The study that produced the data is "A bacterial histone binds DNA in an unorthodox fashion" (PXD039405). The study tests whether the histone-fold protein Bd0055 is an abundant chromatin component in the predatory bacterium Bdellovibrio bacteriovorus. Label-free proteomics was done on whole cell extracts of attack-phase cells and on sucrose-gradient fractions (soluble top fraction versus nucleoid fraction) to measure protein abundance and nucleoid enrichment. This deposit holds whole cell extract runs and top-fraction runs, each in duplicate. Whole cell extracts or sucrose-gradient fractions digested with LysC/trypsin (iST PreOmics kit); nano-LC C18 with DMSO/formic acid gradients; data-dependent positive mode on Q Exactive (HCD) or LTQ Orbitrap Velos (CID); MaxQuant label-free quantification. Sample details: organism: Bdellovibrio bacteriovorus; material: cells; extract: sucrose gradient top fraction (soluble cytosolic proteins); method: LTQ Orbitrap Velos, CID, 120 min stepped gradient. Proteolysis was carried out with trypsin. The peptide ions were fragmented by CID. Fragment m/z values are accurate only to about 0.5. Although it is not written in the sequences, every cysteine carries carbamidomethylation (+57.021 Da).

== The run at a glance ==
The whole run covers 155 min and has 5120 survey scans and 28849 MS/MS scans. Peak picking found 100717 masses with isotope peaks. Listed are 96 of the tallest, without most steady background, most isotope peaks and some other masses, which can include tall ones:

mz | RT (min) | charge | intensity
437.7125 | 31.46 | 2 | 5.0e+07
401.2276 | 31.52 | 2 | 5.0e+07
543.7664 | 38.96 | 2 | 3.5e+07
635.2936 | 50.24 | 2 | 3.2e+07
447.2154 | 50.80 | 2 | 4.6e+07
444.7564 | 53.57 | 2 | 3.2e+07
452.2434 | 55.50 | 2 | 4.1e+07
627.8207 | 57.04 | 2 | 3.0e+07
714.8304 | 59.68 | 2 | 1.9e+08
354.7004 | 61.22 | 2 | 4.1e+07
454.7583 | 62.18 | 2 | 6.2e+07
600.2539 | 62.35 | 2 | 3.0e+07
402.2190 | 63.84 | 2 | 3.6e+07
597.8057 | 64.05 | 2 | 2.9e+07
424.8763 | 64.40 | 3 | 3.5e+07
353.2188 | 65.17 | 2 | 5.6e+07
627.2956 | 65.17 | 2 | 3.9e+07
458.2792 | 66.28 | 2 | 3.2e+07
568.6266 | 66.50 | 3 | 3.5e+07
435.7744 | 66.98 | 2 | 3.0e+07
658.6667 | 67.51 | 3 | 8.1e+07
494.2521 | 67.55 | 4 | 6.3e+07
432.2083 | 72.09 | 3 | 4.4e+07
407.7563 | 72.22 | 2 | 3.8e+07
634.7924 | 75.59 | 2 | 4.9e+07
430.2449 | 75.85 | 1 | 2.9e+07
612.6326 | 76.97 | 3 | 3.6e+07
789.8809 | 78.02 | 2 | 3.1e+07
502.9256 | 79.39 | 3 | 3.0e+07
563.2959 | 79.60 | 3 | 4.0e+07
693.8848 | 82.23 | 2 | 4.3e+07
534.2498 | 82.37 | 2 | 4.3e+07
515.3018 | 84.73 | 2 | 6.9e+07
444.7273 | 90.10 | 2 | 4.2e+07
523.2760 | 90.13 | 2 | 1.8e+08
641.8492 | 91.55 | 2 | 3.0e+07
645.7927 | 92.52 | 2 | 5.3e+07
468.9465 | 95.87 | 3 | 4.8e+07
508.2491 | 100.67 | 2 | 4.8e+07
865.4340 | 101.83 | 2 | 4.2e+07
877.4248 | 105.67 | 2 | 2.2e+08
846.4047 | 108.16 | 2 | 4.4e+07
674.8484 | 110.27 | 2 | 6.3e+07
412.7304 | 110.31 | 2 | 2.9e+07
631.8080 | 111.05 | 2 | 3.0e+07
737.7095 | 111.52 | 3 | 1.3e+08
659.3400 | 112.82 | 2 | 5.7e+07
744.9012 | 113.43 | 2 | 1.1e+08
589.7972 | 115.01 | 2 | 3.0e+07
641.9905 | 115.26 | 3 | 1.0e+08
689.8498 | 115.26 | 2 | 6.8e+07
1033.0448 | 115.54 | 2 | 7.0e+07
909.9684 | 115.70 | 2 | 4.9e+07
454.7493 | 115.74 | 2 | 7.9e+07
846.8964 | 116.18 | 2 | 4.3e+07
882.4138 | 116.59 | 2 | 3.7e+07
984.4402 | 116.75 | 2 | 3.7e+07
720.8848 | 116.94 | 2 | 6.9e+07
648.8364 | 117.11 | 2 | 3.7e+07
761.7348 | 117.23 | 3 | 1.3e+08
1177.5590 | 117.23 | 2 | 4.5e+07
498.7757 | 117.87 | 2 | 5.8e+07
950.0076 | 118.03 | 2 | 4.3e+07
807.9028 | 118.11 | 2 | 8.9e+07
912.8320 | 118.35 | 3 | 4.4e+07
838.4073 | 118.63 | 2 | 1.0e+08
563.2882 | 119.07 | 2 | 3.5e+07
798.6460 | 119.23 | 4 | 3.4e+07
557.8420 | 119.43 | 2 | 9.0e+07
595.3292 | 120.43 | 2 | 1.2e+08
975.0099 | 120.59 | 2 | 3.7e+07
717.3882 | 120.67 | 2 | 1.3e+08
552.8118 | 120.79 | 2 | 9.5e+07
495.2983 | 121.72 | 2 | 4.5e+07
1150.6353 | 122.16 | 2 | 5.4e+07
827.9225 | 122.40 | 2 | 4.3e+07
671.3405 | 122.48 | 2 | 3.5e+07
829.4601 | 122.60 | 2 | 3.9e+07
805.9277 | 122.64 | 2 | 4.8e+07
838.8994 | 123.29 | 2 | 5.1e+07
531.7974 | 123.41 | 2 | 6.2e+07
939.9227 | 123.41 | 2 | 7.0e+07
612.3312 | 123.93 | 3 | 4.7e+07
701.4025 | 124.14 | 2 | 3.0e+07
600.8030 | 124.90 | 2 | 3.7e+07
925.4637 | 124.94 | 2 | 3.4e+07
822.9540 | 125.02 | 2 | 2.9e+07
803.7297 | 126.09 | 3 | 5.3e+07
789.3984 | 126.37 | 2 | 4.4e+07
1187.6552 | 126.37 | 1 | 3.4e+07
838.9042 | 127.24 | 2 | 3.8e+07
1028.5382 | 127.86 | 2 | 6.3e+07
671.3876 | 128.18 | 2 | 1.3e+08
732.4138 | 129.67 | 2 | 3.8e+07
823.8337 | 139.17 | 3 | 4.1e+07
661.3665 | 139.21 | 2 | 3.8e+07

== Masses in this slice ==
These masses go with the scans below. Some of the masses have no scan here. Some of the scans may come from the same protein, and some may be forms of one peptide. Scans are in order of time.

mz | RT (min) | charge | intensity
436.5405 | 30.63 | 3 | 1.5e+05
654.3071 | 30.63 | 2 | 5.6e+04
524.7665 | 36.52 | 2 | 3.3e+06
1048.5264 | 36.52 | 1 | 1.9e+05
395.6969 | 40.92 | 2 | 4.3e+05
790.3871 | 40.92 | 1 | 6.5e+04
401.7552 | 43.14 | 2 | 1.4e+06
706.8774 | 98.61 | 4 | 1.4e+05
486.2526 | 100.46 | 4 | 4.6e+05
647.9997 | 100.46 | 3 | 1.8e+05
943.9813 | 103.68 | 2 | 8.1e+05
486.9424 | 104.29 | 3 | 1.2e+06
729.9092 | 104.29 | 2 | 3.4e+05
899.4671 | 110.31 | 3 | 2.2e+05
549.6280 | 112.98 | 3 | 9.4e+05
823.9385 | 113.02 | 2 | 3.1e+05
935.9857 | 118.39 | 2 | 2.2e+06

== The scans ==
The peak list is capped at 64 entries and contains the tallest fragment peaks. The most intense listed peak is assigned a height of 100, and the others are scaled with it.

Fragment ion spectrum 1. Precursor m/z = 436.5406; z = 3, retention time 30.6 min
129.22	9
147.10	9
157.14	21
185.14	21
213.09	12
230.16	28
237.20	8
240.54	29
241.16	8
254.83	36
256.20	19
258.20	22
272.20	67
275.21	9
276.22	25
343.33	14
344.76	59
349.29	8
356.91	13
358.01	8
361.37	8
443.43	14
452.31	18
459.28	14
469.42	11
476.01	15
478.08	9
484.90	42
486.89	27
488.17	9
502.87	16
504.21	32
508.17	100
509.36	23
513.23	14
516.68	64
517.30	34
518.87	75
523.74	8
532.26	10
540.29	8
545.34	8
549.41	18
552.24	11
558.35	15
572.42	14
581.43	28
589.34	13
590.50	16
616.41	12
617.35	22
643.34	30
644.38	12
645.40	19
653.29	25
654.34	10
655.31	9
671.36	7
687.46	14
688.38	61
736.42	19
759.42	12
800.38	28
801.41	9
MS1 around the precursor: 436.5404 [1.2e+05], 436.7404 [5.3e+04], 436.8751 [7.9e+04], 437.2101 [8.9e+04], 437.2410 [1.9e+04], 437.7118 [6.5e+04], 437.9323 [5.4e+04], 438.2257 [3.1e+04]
Assignment: RDVHFTM(+15.99)EEK 0.99
From: Protein translocase subunit SecA (secA, Q6MR29)
What each peak is: 129.22 a1 or y1-H2O; 147.10 y1; 254.83 b4++; 258.20 y2-H2O; 272.20 b2; 276.22 y2; 452.31 b7++; 469.42 y7++; 516.68 b8++; 518.87 y8++; 552.24 y4; 581.43 b9++; 653.29 y5; 654.34 y5 isotope; 800.38 y6; 801.41 y6 isotope

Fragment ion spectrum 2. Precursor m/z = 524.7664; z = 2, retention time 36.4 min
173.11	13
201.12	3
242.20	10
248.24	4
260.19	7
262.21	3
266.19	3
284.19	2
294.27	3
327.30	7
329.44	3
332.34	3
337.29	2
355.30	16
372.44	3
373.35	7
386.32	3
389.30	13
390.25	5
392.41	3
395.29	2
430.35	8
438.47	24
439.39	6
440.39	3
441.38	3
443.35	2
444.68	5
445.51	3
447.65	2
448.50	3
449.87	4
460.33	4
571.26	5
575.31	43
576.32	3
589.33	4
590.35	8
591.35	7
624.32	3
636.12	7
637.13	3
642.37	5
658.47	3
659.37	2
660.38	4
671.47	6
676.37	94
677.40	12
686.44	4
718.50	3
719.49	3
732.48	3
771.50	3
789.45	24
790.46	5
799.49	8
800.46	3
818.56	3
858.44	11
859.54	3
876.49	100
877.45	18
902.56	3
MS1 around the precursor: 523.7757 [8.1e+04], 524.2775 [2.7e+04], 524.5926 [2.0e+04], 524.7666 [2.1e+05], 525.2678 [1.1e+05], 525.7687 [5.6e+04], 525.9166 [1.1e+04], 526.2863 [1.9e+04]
Assignment: TASLTDAGNAK 0.99
From: Protein translocase subunit SecA (secA, Q6MR29)
What each peak is: 173.11 b2; 201.12 y2-NH3; 242.20 b3-H2O; 260.19 b3; 332.34 y3; 355.30 b4-H2O; 373.35 b4; 389.30 y4; 390.25 y4 isotope; 460.33 y5; 571.26 b6-H2O; 575.31 y6; 576.32 y6 isotope; 589.33 b6; 642.37 b7-H2O; 660.38 b7; 676.37 y7; 677.40 y7 isotope; 771.50 y8-H2O; 789.45 y8; 790.46 y8 isotope; 858.44 y9-H2O; 876.49 y9; 877.45 y9 isotope; 902.56 b10

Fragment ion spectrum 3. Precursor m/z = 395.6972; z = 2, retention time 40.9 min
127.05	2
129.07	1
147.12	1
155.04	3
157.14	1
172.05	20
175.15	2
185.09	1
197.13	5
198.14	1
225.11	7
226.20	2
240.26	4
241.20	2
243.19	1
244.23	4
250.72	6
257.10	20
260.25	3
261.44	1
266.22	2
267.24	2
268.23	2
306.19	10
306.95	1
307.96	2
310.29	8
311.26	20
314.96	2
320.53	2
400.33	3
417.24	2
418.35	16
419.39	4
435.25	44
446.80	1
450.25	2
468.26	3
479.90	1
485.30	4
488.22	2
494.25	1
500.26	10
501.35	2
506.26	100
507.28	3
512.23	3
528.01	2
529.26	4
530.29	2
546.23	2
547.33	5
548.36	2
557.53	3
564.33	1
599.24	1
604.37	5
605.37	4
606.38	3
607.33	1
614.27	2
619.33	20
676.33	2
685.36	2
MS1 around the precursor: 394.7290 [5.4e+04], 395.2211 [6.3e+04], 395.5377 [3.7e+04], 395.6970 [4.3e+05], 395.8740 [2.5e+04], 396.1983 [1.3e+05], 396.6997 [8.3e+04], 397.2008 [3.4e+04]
Assignment: GNIAEMR 0.99
From: Protein translocase subunit SecA (secA, Q6MR29)
What each peak is: 155.04 b2-NH3; 172.05 b2; 175.15 y1; 257.10 a3; 268.23 b3-NH3; 306.19 y2; 310.29 y5++; 417.24 y3-H2O; 435.25 y3; 468.26 b5-NH3; 485.30 b5; 506.26 y4; 507.28 y4 isotope; 619.33 y5

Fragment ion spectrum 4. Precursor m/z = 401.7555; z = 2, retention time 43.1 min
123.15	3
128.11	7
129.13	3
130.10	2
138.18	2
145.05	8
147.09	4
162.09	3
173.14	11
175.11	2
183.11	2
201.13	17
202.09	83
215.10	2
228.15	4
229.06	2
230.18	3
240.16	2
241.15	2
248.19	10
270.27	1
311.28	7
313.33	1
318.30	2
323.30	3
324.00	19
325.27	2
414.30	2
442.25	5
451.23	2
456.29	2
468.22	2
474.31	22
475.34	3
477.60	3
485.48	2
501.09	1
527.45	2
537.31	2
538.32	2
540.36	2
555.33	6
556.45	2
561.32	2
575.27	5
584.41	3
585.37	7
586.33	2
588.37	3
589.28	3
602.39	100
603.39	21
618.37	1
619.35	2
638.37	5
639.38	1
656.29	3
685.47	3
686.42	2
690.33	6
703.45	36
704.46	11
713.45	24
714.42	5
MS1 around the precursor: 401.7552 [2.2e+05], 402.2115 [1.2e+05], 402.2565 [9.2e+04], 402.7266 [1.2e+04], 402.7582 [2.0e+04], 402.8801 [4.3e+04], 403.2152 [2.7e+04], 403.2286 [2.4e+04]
Assignment: VTQILTK 0.99
From: Protein translocase subunit SecA (secA, Q6MR29)
What each peak is: 147.09 y1; 173.14 a2; 183.11 b2-H2O; 201.13 b2; 230.18 y2-H2O; 248.19 y2; 311.28 b3-H2O; 442.25 b4; 474.31 y4; 475.34 y4 isotope; 537.31 b5-H2O; 555.33 b5; 556.45 b5 isotope; 584.41 y5-H2O; 585.37 y5-NH3; 586.33 y5-NH3 isotope; 602.39 y5; 603.39 y5 isotope; 638.37 b6-H2O; 656.29 b6; 685.47 y6-H2O; 703.45 y6; 704.46 y6 isotope

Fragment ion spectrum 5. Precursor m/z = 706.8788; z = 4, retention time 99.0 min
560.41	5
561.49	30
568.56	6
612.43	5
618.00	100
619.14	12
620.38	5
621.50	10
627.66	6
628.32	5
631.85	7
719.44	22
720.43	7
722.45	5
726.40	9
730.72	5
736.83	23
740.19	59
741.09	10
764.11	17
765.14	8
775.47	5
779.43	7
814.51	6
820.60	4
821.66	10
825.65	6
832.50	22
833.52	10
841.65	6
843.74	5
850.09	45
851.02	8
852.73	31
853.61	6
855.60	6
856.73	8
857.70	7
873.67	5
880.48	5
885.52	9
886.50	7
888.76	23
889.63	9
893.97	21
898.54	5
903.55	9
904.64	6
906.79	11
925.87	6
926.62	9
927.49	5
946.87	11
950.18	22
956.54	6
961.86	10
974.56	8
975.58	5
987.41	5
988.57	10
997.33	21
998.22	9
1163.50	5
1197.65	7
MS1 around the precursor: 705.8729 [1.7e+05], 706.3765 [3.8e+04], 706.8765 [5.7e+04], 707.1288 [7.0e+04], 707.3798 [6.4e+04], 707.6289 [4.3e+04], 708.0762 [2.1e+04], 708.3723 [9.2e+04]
Assignment: KIQPTVDRINALEPQM(+15.99)AALTDDQLK 0.90
From: Protein translocase subunit SecA (secA, Q6MR29)
What each peak is: 561.49 y10++; 618.00 b16+++; 719.44 y6; 720.43 y6 isotope; 740.19 b13++; 814.51 y7-H2O; 832.50 y7; 833.52 y7 isotope; 852.73 b15++; 885.52 y8-H2O; 903.55 y8; 904.64 y8 isotope; 956.54 y9-H2O; 961.86 b17++; 974.56 y9; 975.58 y9 isotope; 997.33 b18++

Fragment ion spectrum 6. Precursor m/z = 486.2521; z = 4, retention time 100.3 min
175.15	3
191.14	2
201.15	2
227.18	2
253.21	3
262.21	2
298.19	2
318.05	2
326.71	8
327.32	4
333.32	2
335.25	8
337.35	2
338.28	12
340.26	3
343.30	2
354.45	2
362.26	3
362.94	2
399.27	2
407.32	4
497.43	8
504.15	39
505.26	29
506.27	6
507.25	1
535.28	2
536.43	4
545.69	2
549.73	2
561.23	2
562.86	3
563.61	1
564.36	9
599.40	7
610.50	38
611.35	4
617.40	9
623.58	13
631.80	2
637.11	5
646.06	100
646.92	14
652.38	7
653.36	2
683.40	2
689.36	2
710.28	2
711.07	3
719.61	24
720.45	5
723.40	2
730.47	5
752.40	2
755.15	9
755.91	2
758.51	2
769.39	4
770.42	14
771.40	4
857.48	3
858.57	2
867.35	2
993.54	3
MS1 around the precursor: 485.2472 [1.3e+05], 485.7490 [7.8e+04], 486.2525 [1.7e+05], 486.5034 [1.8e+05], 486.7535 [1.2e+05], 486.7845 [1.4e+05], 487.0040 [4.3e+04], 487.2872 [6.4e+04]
Assignment: KGETVHDILPEAFAVCR 0.99
From: Protein translocase subunit SecA (secA, Q6MR29)
What each peak is: 175.15 y1; 253.21 y4++; 326.71 b6++ or y5++; 335.25 y2; 362.26 y6++; 497.43 b9++; 610.50 b11++; 646.06 y11++ or b12++; 719.61 b13++; 755.15 b14++ or y13-H2O++; 993.54 b9

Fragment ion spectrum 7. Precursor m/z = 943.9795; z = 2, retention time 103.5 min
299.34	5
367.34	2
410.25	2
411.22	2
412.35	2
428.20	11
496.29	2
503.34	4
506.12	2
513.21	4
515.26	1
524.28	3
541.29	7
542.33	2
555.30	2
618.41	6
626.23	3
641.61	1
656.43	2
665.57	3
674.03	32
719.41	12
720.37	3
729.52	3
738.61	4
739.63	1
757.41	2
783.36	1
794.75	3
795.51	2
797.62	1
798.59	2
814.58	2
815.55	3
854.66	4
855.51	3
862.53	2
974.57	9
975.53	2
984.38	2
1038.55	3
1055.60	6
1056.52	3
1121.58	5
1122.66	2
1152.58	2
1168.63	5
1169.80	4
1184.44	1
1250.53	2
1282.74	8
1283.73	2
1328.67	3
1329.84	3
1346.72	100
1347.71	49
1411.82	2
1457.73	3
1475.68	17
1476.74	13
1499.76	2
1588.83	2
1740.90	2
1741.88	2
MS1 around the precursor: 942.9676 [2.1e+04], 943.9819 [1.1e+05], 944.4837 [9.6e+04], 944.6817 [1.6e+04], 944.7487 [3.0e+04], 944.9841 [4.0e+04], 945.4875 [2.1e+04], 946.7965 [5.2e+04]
Assignment: INALEPQM(+15.99)AALTDDQLK 0.99
From: Protein translocase subunit SecA (secA, Q6MR29)
What each peak is: 299.34 b3; 503.34 y4; 513.21 a5; 524.28 b5-NH3; 541.29 b5; 542.33 b5 isotope; 618.41 y5; 674.03 y12++; 719.41 y6; 720.37 y6 isotope; 729.52 y13-H2O++; 815.55 y7-NH3; 974.57 y9; 975.53 y9 isotope; 1038.55 b10-NH3; 1055.60 b10; 1056.52 b10 isotope; 1121.58 y10; 1122.66 y10 isotope; 1168.63 b11; 1169.80 b11 isotope; 1328.67 y12-H2O; 1329.84 y12-H2O isotope; 1346.72 y12; 1347.71 y12 isotope; 1457.73 y13-H2O; 1475.68 y13; 1476.74 y13 isotope; 1499.76 b14; 1740.90 b16; 1741.88 b16 isotope

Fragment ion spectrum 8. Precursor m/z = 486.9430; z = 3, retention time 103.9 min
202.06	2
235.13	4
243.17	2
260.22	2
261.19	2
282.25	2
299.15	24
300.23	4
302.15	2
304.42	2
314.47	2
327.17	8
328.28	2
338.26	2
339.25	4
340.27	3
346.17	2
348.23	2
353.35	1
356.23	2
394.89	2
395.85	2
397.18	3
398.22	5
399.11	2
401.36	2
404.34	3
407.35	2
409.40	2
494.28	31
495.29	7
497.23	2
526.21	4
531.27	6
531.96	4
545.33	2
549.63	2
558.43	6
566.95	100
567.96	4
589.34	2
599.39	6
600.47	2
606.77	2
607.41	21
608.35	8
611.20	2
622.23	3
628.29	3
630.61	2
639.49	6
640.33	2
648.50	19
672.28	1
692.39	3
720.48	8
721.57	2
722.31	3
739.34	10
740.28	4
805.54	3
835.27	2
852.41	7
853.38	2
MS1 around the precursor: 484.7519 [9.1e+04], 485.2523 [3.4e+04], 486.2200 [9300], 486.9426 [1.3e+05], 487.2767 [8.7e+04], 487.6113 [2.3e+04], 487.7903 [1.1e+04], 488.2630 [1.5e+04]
Assignment: YYAVNQIIPHLK 0.99
From: Protein translocase subunit SecA (secA, Q6MR29)
What each peak is: 243.17 y2-NH3; 299.15 a2; 327.17 b2; 397.18 y3; 398.22 b3; 494.28 y4; 495.29 y4 isotope; 497.23 b4; 566.95 y10++; 607.41 y5; 608.35 y5 isotope; 648.50 y11++; 720.48 y6; 721.57 y6 isotope; 722.31 b6-NH3; 739.34 b6; 740.28 b6 isotope; 852.41 b7; 853.38 b7 isotope

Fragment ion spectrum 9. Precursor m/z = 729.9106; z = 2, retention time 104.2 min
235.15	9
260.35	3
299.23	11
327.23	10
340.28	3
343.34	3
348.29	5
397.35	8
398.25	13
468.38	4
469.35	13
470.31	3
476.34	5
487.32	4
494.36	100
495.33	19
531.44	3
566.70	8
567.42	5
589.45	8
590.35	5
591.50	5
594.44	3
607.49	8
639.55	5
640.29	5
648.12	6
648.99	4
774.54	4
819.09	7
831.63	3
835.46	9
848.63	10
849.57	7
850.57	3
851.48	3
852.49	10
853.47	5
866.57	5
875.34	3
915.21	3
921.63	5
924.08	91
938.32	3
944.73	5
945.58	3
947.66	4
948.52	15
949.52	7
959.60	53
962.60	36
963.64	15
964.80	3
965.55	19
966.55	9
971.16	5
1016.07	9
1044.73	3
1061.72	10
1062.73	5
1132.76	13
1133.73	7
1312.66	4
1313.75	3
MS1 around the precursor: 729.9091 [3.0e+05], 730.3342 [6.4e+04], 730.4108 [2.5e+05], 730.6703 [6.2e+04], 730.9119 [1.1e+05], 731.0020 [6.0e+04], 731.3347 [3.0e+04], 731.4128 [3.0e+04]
Same neutral mass as scan 8, at another charge and at about the same time. Recurring here: scan 8's b2, b3, b7, y3, y4 and y5.
Assignment: YYAVNQIIPHLK 0.99
From: Protein translocase subunit SecA (secA, Q6MR29)
What each peak is: 260.35 y2; 299.23 a2; 327.23 b2; 397.35 y3; 398.25 b3; 469.35 a4; 476.34 y4-H2O; 494.36 y4; 495.33 y4 isotope; 531.44 y9++; 589.45 y5-H2O; 594.44 b5-NH3; 607.49 y5; 831.63 y7-NH3; 835.46 b7-NH3; 848.63 y7; 852.49 b7; 853.47 b7 isotope; 947.66 b8-H2O; 948.52 b8-NH3; 949.52 b8-NH3 isotope; 962.60 y8; 963.64 y8 isotope; 965.55 b8; 966.55 b8 isotope; 1061.72 y9; 1132.76 y10; 1133.73 y10 isotope; 1312.66 b11; 1313.75 b11 isotope

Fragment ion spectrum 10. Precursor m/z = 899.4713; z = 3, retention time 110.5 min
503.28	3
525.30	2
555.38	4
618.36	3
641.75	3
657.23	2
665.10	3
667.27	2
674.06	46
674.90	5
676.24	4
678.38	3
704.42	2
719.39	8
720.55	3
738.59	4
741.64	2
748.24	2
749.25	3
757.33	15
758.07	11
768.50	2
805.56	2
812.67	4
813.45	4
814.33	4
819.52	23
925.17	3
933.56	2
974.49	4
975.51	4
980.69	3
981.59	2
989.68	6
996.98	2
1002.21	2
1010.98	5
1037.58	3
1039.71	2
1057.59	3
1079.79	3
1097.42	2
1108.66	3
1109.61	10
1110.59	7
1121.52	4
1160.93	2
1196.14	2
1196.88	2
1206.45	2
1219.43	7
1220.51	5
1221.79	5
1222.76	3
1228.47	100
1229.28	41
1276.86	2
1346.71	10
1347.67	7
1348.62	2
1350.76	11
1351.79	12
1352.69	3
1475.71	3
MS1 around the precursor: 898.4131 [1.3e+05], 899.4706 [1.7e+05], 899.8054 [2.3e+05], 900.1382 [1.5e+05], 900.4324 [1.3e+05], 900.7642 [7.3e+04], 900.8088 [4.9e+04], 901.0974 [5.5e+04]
Relative to scan 7, this peptide measures about 809.45 Da heavier. The peaks in common include scan 7's y4, y5, y6, y9, y10, y12, y12++ and y13. Moved by the same mass: scan 7's b3 to 1108.66 (b10 here), b5 to 1350.76 (b12 here).
Assignment: IQPTVDRINALEPQM(+15.99)AALTDDQLK 0.99
From: Protein translocase subunit SecA (secA, Q6MR29)
What each peak is: 503.28 y4; 618.36 y5; 674.06 y12++; 719.39 y6; 720.55 y6 isotope; 738.59 y13++; 819.52 y22+++; 974.49 y9; 989.68 b18++; 1037.58 b9; 1079.79 y19++; 1108.66 b10; 1121.52 y10; 1221.79 b11; 1222.76 b11 isotope; 1228.47 y22++; 1346.71 y12; 1347.67 y12 isotope; 1350.76 b12; 1475.71 y13

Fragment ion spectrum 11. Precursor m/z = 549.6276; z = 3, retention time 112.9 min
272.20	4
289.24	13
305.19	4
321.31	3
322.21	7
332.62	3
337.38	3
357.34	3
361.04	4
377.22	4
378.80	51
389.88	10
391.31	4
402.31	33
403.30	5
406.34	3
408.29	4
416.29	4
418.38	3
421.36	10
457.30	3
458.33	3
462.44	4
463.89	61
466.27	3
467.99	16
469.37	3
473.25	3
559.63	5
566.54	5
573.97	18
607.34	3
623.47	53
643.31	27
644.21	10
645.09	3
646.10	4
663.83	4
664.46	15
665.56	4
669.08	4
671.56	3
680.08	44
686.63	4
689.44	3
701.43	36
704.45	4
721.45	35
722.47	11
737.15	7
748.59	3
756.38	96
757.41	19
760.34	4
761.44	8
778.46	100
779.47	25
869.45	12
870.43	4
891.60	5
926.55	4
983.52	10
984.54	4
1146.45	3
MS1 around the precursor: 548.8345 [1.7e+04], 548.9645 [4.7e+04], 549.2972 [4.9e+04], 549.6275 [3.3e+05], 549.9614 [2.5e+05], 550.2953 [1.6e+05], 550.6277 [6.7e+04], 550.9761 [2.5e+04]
Assignment: HYDVQLIGGYVLNR 0.99
From: Protein translocase subunit SecA (secA, Q6MR29)
What each peak is: 272.20 y2-NH3; 289.24 y2; 322.21 b5++; 378.80 b6++; 389.88 y7++; 402.31 y3; 403.30 y3 isotope; 416.29 b3; 463.89 b8++; 573.97 b10++; 623.47 b11++; 643.31 b5; 644.21 b5 isotope; 664.46 y5; 665.56 y5 isotope; 680.08 b12++; 704.45 y6-NH3; 721.45 y6; 722.47 y6 isotope; 737.15 b13++; 756.38 b6; 757.41 b6 isotope; 761.44 y7-NH3; 778.46 y7; 779.47 y7 isotope; 869.45 b7; 870.43 b7 isotope; 891.60 y8; 926.55 b8; 983.52 b9; 984.54 b9 isotope

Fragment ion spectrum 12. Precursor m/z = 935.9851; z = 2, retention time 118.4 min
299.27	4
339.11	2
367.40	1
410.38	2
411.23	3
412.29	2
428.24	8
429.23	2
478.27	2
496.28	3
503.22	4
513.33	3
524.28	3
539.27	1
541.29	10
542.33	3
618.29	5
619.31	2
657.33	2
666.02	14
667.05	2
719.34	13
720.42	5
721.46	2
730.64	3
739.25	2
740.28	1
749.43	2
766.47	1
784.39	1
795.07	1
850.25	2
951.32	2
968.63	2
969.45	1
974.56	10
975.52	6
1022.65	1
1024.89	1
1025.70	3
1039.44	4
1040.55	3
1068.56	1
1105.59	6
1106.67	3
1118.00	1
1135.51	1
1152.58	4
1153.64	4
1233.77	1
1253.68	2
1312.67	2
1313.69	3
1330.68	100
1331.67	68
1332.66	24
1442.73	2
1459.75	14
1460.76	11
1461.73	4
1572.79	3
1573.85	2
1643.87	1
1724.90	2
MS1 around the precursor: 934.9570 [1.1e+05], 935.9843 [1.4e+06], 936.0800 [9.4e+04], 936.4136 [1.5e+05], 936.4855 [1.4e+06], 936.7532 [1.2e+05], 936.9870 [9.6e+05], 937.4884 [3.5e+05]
Against scan 7, the neutral mass is about 15.99 Da lighter. The peaks in common include that scan's b3, b5, y4, y5, y6 and y9. Shifted by that mass, divided by the ion's charge: that scan's b10 to 1039.44, b11 to 1152.58, y10 to 1105.59, y12 to 1330.68, y12++ to 666.02.
Assignment: INALEPQMAALTDDQLK 0.99
From: Protein translocase subunit SecA (secA, Q6MR29)
What each peak is: 299.27 b3; 412.29 b4; 503.22 y4; 513.33 a5; 524.28 b5-NH3; 541.29 b5; 542.33 b5 isotope; 618.29 y5; 619.31 y5 isotope; 666.02 y12++; 719.34 y6; 720.42 y6 isotope; 730.64 y13++; 951.32 b9-NH3; 968.63 b9; 969.45 b9 isotope; 974.56 y9; 975.52 y9 isotope; 1039.44 b10; 1040.55 b10 isotope; 1105.59 y10; 1106.67 y10 isotope; 1152.58 b11; 1153.64 b11 isotope; 1253.68 b12; 1312.67 y12-H2O; 1313.69 y12-NH3; 1330.68 y12; 1331.67 y12 isotope; 1459.75 y13; 1460.76 y13 isotope; 1572.79 y14; 1573.85 y14 isotope

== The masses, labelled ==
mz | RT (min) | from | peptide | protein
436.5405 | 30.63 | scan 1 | RDVHFTM(+15.99)EEK | secA
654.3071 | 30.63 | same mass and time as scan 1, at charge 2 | RDVHFTM(+15.99)EEK | secA
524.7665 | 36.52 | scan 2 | TASLTDAGNAK | secA
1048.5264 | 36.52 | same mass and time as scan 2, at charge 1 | TASLTDAGNAK | secA
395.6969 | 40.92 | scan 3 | GNIAEMR | secA
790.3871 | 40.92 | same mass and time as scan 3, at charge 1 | GNIAEMR | secA
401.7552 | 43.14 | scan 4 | VTQILTK | secA
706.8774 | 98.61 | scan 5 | KIQPTVDRINALEPQM(+15.99)AALTDDQLK | secA
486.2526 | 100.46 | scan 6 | KGETVHDILPEAFAVCR | secA
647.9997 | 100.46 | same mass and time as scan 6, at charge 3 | KGETVHDILPEAFAVCR | secA
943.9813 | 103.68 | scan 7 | INALEPQM(+15.99)AALTDDQLK | secA
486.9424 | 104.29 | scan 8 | YYAVNQIIPHLK | secA
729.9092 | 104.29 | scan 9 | YYAVNQIIPHLK | secA
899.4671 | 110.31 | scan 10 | IQPTVDRINALEPQM(+15.99)AALTDDQLK | secA
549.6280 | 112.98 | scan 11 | HYDVQLIGGYVLNR | secA
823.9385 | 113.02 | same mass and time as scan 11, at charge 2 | HYDVQLIGGYVLNR | secA
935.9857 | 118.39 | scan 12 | INALEPQMAALTDDQLK | secA

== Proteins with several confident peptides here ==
- Scans 1, 2, 3, 4, 5, 6, 7, 8, 9, 10, 11 and 12: 10 peptides of Protein translocase subunit SecA (secA, Q6MR29). These scans cover residues 2-8, 20-44, 56-72, 83-103, 236-257 and 260-270 of its 889 residues.